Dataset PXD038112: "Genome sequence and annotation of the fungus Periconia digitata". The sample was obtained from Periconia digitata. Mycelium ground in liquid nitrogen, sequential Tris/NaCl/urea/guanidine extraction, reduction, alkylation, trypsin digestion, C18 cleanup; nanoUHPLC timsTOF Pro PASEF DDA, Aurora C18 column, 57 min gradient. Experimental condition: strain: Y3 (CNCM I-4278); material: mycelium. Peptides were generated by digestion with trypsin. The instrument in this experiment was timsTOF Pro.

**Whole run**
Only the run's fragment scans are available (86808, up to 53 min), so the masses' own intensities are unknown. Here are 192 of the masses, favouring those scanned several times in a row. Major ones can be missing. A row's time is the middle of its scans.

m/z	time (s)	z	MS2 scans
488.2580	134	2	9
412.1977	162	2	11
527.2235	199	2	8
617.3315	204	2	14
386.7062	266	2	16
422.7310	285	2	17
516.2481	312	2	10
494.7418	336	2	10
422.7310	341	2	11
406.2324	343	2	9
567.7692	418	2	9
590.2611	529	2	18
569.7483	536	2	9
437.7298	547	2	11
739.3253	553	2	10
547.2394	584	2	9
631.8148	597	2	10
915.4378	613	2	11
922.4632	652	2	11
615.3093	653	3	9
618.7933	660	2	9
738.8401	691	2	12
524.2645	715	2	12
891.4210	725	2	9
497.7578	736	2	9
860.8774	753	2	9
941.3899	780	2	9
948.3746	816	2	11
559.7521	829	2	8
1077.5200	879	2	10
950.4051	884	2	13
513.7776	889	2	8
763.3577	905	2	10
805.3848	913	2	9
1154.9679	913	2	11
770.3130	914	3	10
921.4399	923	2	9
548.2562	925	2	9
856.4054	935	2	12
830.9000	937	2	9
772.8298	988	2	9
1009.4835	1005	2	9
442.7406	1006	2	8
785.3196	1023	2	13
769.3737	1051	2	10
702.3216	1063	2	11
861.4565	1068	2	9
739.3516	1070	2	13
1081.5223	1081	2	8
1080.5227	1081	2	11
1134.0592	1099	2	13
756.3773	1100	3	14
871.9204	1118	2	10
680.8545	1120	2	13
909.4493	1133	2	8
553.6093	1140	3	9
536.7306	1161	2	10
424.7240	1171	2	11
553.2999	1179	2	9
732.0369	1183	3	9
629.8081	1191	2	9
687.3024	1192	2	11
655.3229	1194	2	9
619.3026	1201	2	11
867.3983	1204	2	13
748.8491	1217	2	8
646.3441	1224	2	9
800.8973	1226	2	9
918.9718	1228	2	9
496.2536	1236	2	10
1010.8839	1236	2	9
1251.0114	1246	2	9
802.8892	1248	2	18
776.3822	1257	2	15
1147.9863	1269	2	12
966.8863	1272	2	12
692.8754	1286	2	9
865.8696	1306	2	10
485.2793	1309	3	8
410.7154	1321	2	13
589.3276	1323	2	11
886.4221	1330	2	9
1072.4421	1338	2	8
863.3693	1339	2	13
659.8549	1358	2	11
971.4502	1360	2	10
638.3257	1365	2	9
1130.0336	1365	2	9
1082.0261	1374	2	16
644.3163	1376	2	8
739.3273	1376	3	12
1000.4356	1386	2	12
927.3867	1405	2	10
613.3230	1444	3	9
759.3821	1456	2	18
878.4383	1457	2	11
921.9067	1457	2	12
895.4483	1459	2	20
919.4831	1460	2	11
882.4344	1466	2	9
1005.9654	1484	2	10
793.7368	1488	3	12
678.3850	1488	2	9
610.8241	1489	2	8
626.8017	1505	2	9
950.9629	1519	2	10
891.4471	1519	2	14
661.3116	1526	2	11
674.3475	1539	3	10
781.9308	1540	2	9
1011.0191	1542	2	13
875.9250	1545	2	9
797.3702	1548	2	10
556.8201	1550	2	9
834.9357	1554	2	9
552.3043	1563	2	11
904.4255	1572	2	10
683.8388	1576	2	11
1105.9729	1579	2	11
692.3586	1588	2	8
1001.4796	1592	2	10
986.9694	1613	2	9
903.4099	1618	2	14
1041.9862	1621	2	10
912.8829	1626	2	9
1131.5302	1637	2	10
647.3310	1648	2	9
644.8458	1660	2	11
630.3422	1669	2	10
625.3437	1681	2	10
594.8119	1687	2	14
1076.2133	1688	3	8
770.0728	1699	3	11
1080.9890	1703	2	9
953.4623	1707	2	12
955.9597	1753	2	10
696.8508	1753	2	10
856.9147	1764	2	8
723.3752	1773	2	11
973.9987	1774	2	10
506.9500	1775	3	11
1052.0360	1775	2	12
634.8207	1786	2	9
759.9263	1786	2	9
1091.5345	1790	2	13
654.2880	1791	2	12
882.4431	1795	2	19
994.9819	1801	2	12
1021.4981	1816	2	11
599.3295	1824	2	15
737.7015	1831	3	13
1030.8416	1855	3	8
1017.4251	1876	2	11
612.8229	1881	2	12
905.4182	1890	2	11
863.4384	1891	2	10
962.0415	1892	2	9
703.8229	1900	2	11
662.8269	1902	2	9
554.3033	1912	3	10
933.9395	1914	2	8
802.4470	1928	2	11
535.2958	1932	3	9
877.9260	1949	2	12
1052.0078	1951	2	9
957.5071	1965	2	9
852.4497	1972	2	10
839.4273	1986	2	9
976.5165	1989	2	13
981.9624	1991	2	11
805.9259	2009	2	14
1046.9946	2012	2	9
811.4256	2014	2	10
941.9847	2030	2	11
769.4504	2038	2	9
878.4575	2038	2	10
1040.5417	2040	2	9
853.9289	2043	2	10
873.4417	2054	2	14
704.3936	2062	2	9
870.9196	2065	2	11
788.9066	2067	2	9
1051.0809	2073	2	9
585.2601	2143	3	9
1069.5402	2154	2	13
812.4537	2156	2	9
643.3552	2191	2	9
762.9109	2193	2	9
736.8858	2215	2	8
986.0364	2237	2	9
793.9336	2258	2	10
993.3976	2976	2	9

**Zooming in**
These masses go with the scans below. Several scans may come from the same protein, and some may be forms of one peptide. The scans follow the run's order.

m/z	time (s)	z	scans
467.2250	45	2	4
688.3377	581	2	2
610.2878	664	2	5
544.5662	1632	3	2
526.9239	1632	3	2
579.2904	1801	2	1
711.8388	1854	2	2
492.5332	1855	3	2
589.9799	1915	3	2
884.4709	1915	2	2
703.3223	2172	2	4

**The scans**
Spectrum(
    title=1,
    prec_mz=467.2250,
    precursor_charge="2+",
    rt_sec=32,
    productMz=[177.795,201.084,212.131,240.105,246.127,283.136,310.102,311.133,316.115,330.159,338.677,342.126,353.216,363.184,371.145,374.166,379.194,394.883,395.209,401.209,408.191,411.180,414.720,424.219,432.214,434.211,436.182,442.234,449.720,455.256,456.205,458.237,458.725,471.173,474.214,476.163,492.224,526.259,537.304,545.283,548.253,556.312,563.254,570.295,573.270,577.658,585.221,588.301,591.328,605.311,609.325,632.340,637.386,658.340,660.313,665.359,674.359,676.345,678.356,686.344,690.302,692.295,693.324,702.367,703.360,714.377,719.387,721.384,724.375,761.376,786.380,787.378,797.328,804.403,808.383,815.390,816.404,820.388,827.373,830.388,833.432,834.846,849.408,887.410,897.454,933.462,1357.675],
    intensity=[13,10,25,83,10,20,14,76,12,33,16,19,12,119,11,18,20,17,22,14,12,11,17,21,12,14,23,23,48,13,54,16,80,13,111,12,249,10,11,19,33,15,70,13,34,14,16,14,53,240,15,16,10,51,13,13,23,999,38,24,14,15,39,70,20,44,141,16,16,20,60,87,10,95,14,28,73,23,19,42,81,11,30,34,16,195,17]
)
Peaks accounted for: 311.133 = b_3-H2O, 330.159 = y_6-NH3(2+), 338.677 = y_6(2+), 363.184 = y_3, 424.219 = b_4-H2O, 474.214 = y_4-H2O, 492.224 = y_4, 605.311 = y_5, 658.340 = y_6-H2O, 676.345 = y_6, 787.378 = y_7-NH3, 804.403 = y_7
Proposed sequence: EQALESEK
Assignment confidence: confident, 99%
Protein: Uncharacterized protein (PDIGIT_LOCUS7175, A0A9W4UFV2)

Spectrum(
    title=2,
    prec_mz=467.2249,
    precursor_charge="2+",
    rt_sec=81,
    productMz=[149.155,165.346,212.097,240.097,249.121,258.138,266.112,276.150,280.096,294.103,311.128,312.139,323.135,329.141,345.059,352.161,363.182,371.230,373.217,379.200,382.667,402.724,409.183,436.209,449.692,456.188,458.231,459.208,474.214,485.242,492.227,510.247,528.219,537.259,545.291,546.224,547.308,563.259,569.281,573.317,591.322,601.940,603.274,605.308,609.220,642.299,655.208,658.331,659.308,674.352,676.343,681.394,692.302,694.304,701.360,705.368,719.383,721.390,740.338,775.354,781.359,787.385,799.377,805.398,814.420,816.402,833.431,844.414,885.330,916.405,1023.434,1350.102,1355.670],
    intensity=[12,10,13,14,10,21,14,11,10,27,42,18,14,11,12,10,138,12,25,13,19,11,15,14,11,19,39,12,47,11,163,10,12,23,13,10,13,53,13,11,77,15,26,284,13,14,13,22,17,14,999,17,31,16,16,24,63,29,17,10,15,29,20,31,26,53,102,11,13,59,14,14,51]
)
Same precursor as scan 1. Recurring here: that scan's y_3, y_4, y_5 and y_6.
Peaks accounted for: 240.097 = b_2-H2O, 258.138 = y_2-H2O, 276.150 = y_2, 311.128 = b_3-H2O, 329.141 = b_3, 363.182 = y_3, 474.214 = y_4-H2O, 492.227 = y_4, 605.308 = y_5, 658.331 = y_6-H2O, 659.308 = y_6-NH3, 676.343 = y_6, 787.385 = y_7-NH3
Proposed sequence: EQALESEK
Assignment confidence: confident, 99%
Protein: Uncharacterized protein (PDIGIT_LOCUS7175, A0A9W4UFV2)

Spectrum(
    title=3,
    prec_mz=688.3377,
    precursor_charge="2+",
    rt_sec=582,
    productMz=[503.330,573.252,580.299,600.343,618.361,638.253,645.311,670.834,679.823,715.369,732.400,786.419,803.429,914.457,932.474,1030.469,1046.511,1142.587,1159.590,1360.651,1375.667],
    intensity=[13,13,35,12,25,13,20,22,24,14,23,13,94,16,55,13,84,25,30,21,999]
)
Peaks accounted for: 503.330 = y_4, 573.252 = b_5, 580.299 = y_10(2+), 600.343 = y_5-H2O, 618.361 = y_5, 679.823 = p-NH3(2+), 715.369 = y_6-NH3, 732.400 = y_6, 786.419 = y_7-NH3, 803.429 = y_7, 914.457 = y_8-H2O, 932.474 = y_8, 1046.511 = y_9, 1142.587 = y_10-NH3, 1159.590 = y_10, 1375.667 = p
Proposed sequence: SELNEANDTVKR
Assignment confidence: confident, 99%
Protein: Uncharacterized protein (PDIGIT_LOCUS7175, A0A9W4UFV2)

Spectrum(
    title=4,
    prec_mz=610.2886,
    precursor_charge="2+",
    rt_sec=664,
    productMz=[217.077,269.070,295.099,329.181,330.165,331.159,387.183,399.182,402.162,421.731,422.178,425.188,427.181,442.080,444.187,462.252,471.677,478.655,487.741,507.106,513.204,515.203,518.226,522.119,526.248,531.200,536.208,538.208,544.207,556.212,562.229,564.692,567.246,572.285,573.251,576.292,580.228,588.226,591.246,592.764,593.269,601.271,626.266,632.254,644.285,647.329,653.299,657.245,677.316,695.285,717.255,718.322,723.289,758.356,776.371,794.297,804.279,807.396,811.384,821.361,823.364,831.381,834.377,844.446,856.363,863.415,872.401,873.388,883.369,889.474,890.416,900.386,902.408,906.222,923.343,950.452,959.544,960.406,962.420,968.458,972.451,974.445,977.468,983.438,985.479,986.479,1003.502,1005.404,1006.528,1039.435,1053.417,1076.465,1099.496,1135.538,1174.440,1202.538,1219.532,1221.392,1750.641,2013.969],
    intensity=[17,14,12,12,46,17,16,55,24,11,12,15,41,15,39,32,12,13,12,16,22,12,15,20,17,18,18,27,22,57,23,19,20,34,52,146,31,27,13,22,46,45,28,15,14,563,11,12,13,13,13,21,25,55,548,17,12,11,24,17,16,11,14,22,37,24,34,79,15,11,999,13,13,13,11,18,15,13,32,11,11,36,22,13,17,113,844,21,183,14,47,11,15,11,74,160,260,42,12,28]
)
Relative to scan 3, the neutral mass is about 156.10 Da lighter. Recurring here: scan 3's b_5. Shifted by that mass: scan 3's y_5 to 462.252 (y_4 here), y_6 to 576.292 (y_5 here), y_7 to 647.329 (y_6 here), y_8 to 776.371 (y_7 here), y_9 to 890.416 (y_8 here).
Peaks accounted for: 217.077 = b_2, 330.165 = b_3, 402.162 = ANDT internal, 427.181 = b_4-NH3, 462.252 = y_4, 556.212 = b_5-NH3, 573.251 = b_5, 576.292 = y_5, 626.266 = b_6-H2O, 644.285 = b_6, 647.329 = y_6, 758.356 = y_7-H2O, 776.371 = y_7, 872.401 = y_8-H2O, 873.388 = y_8-NH3, 890.416 = y_8, 985.479 = y_9-H2O, 986.479 = y_9-NH3, 1003.502 = y_9
Proposed sequence: SELNEANDTVK
Assignment confidence: confident, 99%
Protein: Uncharacterized protein (PDIGIT_LOCUS7175, A0A9W4UFV2)

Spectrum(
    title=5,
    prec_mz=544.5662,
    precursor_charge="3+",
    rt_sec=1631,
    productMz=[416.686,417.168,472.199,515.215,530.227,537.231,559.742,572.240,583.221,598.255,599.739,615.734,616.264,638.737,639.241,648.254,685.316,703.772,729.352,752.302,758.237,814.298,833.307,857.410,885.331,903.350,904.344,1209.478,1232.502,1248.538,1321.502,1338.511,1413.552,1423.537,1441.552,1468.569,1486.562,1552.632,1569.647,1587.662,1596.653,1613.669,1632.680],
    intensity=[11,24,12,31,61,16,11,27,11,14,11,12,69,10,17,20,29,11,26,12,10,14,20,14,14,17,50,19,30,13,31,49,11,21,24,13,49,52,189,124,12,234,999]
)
Peaks accounted for: 515.215 = b_4, 598.255 = b_5-H2O, 616.264 = b_5, 729.352 = b_6, 814.298 = y_7-H2O, 857.410 = b_8, 885.331 = y_8-H2O, 903.350 = y_8, 1209.478 = b_11, 1232.502 = y_11, 1321.502 = b_12-NH3, 1338.511 = b_12, 1468.569 = b_13-NH3
Proposed sequence: RQDDTIAGIEGEFK with an iron(III) ion in place of three protons (+52.911 Da) (unlocalised)
Assignment confidence: tentative, 40%
Protein: Uncharacterized protein (PDIGIT_LOCUS7175, A0A9W4UFV2), if the peptide is right

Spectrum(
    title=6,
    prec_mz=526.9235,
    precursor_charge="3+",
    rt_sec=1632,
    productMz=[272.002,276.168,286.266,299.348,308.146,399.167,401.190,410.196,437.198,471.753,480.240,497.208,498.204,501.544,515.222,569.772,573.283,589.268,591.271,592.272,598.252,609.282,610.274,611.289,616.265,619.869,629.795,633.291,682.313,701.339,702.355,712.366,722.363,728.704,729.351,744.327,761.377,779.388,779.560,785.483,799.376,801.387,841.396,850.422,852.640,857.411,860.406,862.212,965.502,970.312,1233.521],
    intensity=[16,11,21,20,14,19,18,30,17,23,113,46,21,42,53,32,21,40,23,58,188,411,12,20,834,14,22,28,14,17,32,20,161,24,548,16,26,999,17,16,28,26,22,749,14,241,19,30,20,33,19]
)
Peaks accounted for: 276.168 = y_2-H2O, 480.240 = y_4, 497.208 = b_4-H2O, 498.204 = b_4-NH3, 515.222 = b_4, 569.772 = b_11-H2O(2+), 591.271 = y_5-H2O, 592.272 = y_5-NH3, 598.252 = b_5-H2O, 609.282 = y_5, 616.265 = b_5, 722.363 = y_6, 729.351 = b_6, 761.377 = y_7-H2O, 779.388 = y_7, 850.422 = y_8, 857.411 = b_8
Proposed sequence: RQDDTIAGIEGEFK
Assignment confidence: confident, 99%
Protein: Uncharacterized protein (PDIGIT_LOCUS7175, A0A9W4UFV2)

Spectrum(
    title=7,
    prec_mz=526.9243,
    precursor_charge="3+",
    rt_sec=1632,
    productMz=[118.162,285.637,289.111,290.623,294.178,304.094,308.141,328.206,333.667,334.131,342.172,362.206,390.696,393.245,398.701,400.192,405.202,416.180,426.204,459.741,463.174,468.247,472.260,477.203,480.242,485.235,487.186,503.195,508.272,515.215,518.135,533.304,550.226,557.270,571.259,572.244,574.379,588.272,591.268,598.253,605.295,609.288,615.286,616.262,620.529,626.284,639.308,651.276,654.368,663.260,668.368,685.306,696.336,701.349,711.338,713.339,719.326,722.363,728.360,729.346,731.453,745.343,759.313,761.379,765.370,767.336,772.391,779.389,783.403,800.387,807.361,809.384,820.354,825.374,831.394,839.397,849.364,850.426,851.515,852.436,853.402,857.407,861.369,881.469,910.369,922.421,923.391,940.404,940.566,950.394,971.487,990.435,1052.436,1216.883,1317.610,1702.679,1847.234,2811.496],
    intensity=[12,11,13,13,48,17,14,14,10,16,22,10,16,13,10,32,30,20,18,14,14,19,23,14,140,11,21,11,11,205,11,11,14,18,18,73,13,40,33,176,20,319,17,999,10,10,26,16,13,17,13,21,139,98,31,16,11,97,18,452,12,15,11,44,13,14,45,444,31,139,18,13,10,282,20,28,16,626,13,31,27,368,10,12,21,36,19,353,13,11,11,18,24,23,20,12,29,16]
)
The same precursor as scan 6 and at about the same time. Recurring here: scan 6's b_5, b_6, b_8, y_4, y_5, y_6, y_7 and y_8.
Peaks accounted for: 294.178 = y_2, 400.192 = b_3, 480.242 = y_4, 515.215 = b_4, 588.272 = a_5, 591.268 = y_5-H2O, 598.253 = b_5-H2O, 609.288 = y_5, 616.262 = b_5, 701.349 = a_6, 711.338 = b_6-H2O, 722.363 = y_6, 729.346 = b_6, 761.379 = y_7-H2O, 772.391 = a_7, 779.389 = y_7, 800.387 = b_7, 839.397 = b_8-H2O, 850.426 = y_8, 857.407 = b_8
Proposed sequence: RQDDTIAGIEGEFK
Assignment confidence: confident, 99%
Protein: Uncharacterized protein (PDIGIT_LOCUS7175, A0A9W4UFV2)
Probable second peptide in the scan: IDEGMDVFK [z=2] - 393.245 = y_3, 508.272 = y_4, 696.336 = y_6, 825.374 = y_7, 940.404 = y_8

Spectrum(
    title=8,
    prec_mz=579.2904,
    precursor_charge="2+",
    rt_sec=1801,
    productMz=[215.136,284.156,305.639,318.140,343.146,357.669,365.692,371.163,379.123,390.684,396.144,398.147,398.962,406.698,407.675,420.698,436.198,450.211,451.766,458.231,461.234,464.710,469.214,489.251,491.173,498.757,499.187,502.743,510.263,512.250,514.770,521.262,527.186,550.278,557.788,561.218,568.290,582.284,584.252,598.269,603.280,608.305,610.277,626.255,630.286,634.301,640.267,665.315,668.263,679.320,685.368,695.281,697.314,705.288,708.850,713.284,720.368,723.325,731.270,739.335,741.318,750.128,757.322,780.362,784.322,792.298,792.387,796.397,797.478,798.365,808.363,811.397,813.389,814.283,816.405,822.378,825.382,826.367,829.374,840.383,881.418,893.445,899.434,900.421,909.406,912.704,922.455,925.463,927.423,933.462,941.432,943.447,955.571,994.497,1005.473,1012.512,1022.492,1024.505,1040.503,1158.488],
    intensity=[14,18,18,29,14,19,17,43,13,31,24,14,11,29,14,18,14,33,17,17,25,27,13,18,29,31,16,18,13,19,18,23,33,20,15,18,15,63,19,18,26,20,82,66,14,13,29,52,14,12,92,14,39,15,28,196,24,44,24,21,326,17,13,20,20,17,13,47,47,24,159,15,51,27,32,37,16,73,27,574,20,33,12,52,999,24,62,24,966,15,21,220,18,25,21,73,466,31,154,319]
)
Peaks accounted for: 215.136 = b_2, 305.639 = b_5(2+), 371.163 = b_6(2+), 398.147 = EHM internal, 420.698 = b_7(2+), 527.186 = EEHM internal, 582.284 = a_5, 610.277 = b_5, 685.368 = y_6, 741.318 = b_6, 796.397 = y_7-H2O, 822.378 = b_7-H2O, 840.383 = b_7, 909.406 = b_8-H2O, 927.423 = b_8, 943.447 = y_8, 1012.512 = a_9, 1022.492 = b_9-H2O, 1040.503 = b_9
Proposed sequence: TLEEHMVSIV
Assignment confidence: confident, 99%
Protein: Uncharacterized protein (PDIGIT_LOCUS7175, A0A9W4UFV2)

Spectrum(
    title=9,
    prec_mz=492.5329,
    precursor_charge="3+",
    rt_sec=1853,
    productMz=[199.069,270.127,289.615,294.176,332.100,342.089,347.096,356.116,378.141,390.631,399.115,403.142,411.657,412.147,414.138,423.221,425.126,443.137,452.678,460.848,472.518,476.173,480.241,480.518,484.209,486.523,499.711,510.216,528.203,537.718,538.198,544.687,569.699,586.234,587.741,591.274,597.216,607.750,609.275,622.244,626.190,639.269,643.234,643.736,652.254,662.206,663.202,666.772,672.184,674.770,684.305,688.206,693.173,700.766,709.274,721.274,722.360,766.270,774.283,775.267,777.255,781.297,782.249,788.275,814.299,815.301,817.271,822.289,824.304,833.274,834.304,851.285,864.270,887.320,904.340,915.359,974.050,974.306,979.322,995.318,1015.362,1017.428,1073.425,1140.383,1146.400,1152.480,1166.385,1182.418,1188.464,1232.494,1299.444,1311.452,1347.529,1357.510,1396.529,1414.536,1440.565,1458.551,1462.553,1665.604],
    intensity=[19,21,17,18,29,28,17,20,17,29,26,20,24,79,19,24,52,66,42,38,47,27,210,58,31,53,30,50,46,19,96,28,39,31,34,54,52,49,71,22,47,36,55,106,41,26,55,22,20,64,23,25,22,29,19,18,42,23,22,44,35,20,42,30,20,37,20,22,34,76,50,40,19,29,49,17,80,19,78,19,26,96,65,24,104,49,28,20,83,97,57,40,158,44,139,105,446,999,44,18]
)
Peaks accounted for: 294.176 = y_2, 342.089 = b_3-NH3, 423.221 = y_3, 443.137 = b_4-NH3, 480.241 = y_4, 486.523 = p-H2O(3+), 499.711 = y_9-H2O(2+), 607.750 = y_11-H2O(2+), 662.206 = y_5, 775.267 = y_6, 814.299 = y_7-H2O, 979.322 = b_9-NH3, 1182.418 = b_11, 1232.494 = y_11, 1311.452 = b_12-H2O, 1347.529 = y_12
Proposed sequence: QDDTIAGIEGEFK and an iron(III) ion in place of three protons (+52.911 Da), position not fixed by the fragments
Assignment confidence: fairly confident, 90%
Protein: Uncharacterized protein (PDIGIT_LOCUS7175, A0A9W4UFV2)

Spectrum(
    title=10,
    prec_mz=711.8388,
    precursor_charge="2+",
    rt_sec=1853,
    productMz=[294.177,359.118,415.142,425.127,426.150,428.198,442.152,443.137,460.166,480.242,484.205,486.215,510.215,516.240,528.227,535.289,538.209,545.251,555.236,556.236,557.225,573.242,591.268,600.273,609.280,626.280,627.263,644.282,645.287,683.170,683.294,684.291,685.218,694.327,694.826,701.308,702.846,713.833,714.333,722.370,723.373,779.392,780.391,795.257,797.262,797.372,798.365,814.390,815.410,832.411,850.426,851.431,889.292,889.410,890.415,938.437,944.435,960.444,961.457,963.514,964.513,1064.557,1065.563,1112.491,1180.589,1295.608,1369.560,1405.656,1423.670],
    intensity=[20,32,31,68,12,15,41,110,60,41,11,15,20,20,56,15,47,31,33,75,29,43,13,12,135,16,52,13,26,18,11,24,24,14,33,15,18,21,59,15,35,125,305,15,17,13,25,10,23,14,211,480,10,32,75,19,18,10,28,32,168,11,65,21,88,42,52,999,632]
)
Compared with scan 9, this peptide measures about 52.91 Da lighter. Shared peaks include that scan's y_2 and y_4. Moved by the same mass: that scan's y_5 to 609.280, y_6 to 722.370.
Peaks accounted for: 294.177 = y_2, 359.118 = b_3, 442.152 = b_4-H2O, 443.137 = b_4-NH3, 460.166 = b_4, 480.242 = y_4, 545.251 = a_5, 555.236 = b_5-H2O, 573.242 = b_5, 591.268 = y_5-H2O, 609.280 = y_5, 626.280 = b_6-H2O, 627.263 = b_6-NH3, 644.282 = b_6, 683.294 = b_7-H2O, 701.308 = b_7, 722.370 = y_6, 779.392 = y_7, 797.372 = b_8-NH3, 814.390 = b_8, 832.411 = y_8-H2O, 850.426 = y_8, 963.514 = y_9, 1064.557 = y_10
Proposed sequence: QDDTIAGIEGEFK
Assignment confidence: confident, 99%
Protein: Uncharacterized protein (PDIGIT_LOCUS7175, A0A9W4UFV2)

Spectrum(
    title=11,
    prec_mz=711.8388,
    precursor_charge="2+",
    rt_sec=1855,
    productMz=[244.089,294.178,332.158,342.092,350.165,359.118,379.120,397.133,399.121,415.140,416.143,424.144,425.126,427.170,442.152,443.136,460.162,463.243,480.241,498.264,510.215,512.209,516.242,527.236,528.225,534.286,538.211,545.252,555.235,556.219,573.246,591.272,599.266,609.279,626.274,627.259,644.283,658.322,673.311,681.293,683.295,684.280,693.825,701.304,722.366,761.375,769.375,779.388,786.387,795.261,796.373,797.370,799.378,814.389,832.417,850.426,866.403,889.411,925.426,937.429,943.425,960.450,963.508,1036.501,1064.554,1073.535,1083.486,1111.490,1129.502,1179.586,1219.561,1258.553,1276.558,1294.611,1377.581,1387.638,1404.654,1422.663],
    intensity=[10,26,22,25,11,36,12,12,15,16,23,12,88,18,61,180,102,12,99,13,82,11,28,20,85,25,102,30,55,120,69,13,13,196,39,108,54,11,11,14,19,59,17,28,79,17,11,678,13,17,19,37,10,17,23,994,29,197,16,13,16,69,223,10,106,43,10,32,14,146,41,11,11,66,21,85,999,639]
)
Same precursor as scan 10 and at about the same time. The peaks in common include that scan's y_2, y_4, y_5, y_6, y_7, y_8, y_9 and y_10.
Peaks accounted for: 244.089 = b_2, 294.178 = y_2, 342.092 = b_3-NH3, 359.118 = b_3, 442.152 = b_4-H2O, 443.136 = b_4-NH3, 460.162 = b_4, 480.241 = y_4, 545.252 = a_5, 555.235 = b_5-H2O, 556.219 = b_5-NH3, 573.246 = b_5, 591.272 = y_5-H2O, 609.279 = y_5, 626.274 = b_6-H2O, 627.259 = b_6-NH3, 644.283 = b_6, 673.311 = a_7, 683.295 = b_7-H2O, 684.280 = b_7-NH3, 701.304 = b_7, 722.366 = y_6, 761.375 = y_7-H2O, 779.388 = y_7, 786.387 = a_8, 796.373 = b_8-H2O, 797.370 = b_8-NH3, 814.389 = b_8, 832.417 = y_8-H2O, 850.426 = y_8, 925.426 = b_9-H2O, 943.425 = b_9, 963.508 = y_9, 1064.554 = y_10, 1111.490 = b_11-H2O, 1129.502 = b_11, 1179.586 = y_11, 1258.553 = b_12-H2O, 1276.558 = b_12, 1294.611 = y_12, 1422.663 = p
Proposed sequence: QDDTIAGIEGEFK
Assignment confidence: confident, 99%
Protein: Uncharacterized protein (PDIGIT_LOCUS7175, A0A9W4UFV2)

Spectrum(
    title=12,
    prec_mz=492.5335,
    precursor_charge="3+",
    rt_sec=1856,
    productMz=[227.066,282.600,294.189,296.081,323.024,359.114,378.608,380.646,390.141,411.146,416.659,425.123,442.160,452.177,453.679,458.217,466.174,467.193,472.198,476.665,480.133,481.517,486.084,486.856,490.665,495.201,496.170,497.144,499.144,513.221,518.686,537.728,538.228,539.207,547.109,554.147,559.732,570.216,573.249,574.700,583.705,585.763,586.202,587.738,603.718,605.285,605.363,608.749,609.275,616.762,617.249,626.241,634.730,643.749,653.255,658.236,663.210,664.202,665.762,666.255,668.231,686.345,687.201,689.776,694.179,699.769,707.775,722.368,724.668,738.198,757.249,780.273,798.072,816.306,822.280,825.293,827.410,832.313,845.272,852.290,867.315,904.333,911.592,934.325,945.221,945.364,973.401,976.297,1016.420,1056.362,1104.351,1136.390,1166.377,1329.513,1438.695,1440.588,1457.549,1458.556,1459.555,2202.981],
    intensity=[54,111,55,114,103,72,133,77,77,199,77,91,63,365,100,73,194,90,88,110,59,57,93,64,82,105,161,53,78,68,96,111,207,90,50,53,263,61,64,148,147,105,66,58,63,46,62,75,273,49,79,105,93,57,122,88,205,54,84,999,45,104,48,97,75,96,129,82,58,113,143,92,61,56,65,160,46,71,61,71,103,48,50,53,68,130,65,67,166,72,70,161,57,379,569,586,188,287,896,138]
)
Peaks accounted for: none made
Proposed sequence: not identified

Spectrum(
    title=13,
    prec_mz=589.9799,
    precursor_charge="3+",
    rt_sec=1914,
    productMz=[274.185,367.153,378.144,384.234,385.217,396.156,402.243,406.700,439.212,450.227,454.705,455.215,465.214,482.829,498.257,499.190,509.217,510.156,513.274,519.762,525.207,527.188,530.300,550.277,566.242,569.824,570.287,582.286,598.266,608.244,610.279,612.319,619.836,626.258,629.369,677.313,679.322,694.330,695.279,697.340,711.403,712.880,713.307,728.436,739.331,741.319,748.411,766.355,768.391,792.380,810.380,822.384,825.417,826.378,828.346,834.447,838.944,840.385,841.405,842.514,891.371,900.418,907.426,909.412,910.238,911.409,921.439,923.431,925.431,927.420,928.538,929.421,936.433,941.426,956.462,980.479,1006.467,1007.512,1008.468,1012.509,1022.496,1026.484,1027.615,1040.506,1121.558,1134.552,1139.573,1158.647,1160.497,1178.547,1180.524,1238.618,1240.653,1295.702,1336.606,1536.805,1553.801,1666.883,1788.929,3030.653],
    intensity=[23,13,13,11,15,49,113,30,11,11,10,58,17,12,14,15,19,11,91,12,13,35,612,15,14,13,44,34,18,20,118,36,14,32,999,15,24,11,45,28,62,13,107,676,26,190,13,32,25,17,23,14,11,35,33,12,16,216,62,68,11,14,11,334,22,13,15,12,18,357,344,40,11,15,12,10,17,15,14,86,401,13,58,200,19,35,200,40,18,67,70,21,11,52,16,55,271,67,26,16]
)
Relative to scan 8, the neutral mass is about 610.35 Da heavier. Recurring here: that scan's b_5, b_6, b_7, b_8 and b_9. Moved by the same mass: scan 8's y_8 to 1553.801 (y_13 here).
Peaks accounted for: 274.185 = y_2, 384.234 = y_3-H2O, 385.217 = y_3-NH3, 402.243 = y_3, 455.215 = b_4-H2O, 513.274 = y_4-NH3, 527.188 = EEHM internal, 530.300 = y_4, 570.287 = b_10(2+), 582.286 = a_5, 610.279 = b_5, 629.369 = y_5, 711.403 = y_6-NH3, 712.880 = y_12(2+), 728.436 = y_6, 741.319 = b_6, 768.391 = y_13-H2O(2+), 840.385 = b_7, 909.412 = b_8-H2O, 927.420 = b_8, 1012.509 = a_9, 1022.496 = b_9-H2O, 1027.615 = y_9, 1040.506 = b_9, 1121.558 = b_10-H2O, 1139.573 = b_10, 1553.801 = y_13, 1666.883 = y_14
Proposed sequence: TLEEHMVSIVVQQVR
Assignment confidence: confident, 99%
Protein: Uncharacterized protein (PDIGIT_LOCUS7175, A0A9W4UFV2)

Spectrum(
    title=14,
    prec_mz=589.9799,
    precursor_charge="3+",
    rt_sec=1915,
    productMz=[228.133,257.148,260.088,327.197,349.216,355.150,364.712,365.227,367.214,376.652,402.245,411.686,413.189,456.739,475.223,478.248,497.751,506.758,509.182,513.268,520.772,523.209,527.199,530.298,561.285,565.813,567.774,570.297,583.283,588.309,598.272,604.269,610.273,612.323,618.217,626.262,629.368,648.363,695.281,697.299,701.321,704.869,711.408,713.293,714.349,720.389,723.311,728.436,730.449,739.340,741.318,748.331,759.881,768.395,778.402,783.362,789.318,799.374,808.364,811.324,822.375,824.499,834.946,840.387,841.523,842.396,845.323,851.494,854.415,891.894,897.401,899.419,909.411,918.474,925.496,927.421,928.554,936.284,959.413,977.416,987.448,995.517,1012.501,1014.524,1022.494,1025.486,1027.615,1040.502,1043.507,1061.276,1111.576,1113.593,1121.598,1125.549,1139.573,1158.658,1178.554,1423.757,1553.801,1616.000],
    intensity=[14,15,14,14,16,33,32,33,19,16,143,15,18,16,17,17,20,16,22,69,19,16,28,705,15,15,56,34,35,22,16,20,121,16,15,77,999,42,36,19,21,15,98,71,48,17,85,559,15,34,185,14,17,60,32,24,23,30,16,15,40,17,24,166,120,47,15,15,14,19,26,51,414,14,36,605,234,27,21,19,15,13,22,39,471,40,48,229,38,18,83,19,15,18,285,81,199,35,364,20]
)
The same precursor as scan 13 and at about the same time. Recurring here: scan 13's b_10, b_10(2+), y_3, y_4, y_5, y_6, y_9 and y_13.
Peaks accounted for: 228.133 = VQ internal, 402.245 = y_3, 411.686 = b_7-H2O(2+), 513.268 = y_4-NH3, 530.298 = y_4, 561.285 = b_10-H2O(2+), 570.297 = b_10(2+), 610.273 = b_5, 629.368 = y_5, 648.363 = y_11(2+), 711.408 = y_6-NH3, 723.311 = b_6-H2O, 728.436 = y_6, 741.318 = b_6, 768.395 = y_13-H2O(2+), 822.375 = b_7-H2O, 824.499 = y_7-NH3, 840.387 = b_7, 841.523 = y_7, 899.419 = a_8, 909.411 = b_8-H2O, 927.421 = b_8, 928.554 = y_8, 1012.501 = a_9, 1022.494 = b_9-H2O, 1027.615 = y_9, 1040.502 = b_9, 1111.576 = a_10, 1139.573 = b_10, 1158.658 = y_10, 1553.801 = y_13
Proposed sequence: TLEEHMVSIVVQQVR
Assignment confidence: confident, 99%
Protein: Uncharacterized protein (PDIGIT_LOCUS7175, A0A9W4UFV2)

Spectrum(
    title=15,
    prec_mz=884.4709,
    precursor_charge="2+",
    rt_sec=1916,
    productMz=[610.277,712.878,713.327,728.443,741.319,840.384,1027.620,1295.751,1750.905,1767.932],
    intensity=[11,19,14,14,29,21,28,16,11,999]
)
Same neutral mass as scan 13, in a different charge state and at about the same time. Shared peaks include that scan's b_5, b_6, b_7, y_6, y_9 and y_12(2+).
Peaks accounted for: 610.277 = b_5, 712.878 = y_12(2+), 713.327 = a_6, 728.443 = y_6, 741.319 = b_6, 840.384 = b_7, 1027.620 = y_9, 1767.932 = p
Proposed sequence: TLEEHMVSIVVQQVR
Assignment confidence: fairly confident, 90%
Protein: Uncharacterized protein (PDIGIT_LOCUS7175, A0A9W4UFV2)

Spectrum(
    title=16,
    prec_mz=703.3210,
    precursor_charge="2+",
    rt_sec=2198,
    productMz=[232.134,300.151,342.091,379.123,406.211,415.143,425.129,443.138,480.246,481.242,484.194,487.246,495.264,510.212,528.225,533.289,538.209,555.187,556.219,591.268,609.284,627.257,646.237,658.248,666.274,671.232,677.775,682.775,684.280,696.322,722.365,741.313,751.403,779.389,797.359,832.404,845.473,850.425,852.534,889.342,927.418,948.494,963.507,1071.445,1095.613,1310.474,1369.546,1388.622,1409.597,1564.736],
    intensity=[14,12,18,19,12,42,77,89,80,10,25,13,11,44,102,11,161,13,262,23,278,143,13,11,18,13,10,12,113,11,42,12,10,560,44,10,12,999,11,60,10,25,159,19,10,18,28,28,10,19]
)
Compared with scan 10, this peptide measures about 17.04 Da lighter. Recurring here: that scan's y_4, y_5, y_6, y_7, y_8 and y_9. Shifted by that mass: that scan's b_3 to 342.091, b_4 to 443.138, b_5 to 556.219, b_6 to 627.257, b_7 to 684.280.
Peaks accounted for: 300.151 = GIE internal, 342.091 = b_3, 415.143 = a_4, 425.129 = b_4-H2O, 443.138 = b_4, 480.246 = y_4, 528.225 = a_5, 538.209 = b_5-H2O, 556.219 = b_5, 591.268 = y_5-H2O, 609.284 = y_5, 627.257 = b_6, 666.274 = b_7-H2O, 684.280 = b_7, 722.365 = y_6, 779.389 = y_7, 797.359 = b_8, 850.425 = y_8, 963.507 = y_9
Proposed sequence: [-17.0265]-QDDTIAGIEGEFK
Assignment confidence: confident, 99%
Protein: Uncharacterized protein (PDIGIT_LOCUS7175, A0A9W4UFV2)

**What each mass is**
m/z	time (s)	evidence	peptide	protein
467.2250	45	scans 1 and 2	EQALESEK	Uncharacterized protein (A0A9W4UFV2)
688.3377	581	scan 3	SELNEANDTVKR	Uncharacterized protein (A0A9W4UFV2)
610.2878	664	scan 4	SELNEANDTVK	Uncharacterized protein (A0A9W4UFV2)
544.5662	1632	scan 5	RQDDTIAGIEGEFK with an iron(III) ion in place of three protons (+52.911 Da); the site is not settled (only a guess)	Uncharacterized protein (A0A9W4UFV2), if the peptide is right
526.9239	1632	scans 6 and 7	RQDDTIAGIEGEFK	Uncharacterized protein (A0A9W4UFV2)
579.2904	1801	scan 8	TLEEHMVSIV	Uncharacterized protein (A0A9W4UFV2)
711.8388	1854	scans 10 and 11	QDDTIAGIEGEFK	Uncharacterized protein (A0A9W4UFV2)
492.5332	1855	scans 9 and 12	QDDTIAGIEGEFK and an iron(III) ion in place of three protons (+52.911 Da), position not fixed by the fragments	Uncharacterized protein (A0A9W4UFV2)
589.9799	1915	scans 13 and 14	TLEEHMVSIVVQQVR	Uncharacterized protein (A0A9W4UFV2)
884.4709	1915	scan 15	TLEEHMVSIVVQQVR	Uncharacterized protein (A0A9W4UFV2)
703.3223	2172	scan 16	[-17.0265]-QDDTIAGIEGEFK	Uncharacterized protein (A0A9W4UFV2)

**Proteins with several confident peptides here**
- Scans 1, 2, 3, 4, 6, 7, 8, 9, 10, 11, 13, 14, 15 and 16: 7 peptides of Uncharacterized protein (PDIGIT_LOCUS7175, A0A9W4UFV2). These scans cover residues 206-230, 233-240 and 242-256 of its 1320 residues. Scan 5 may belong here too.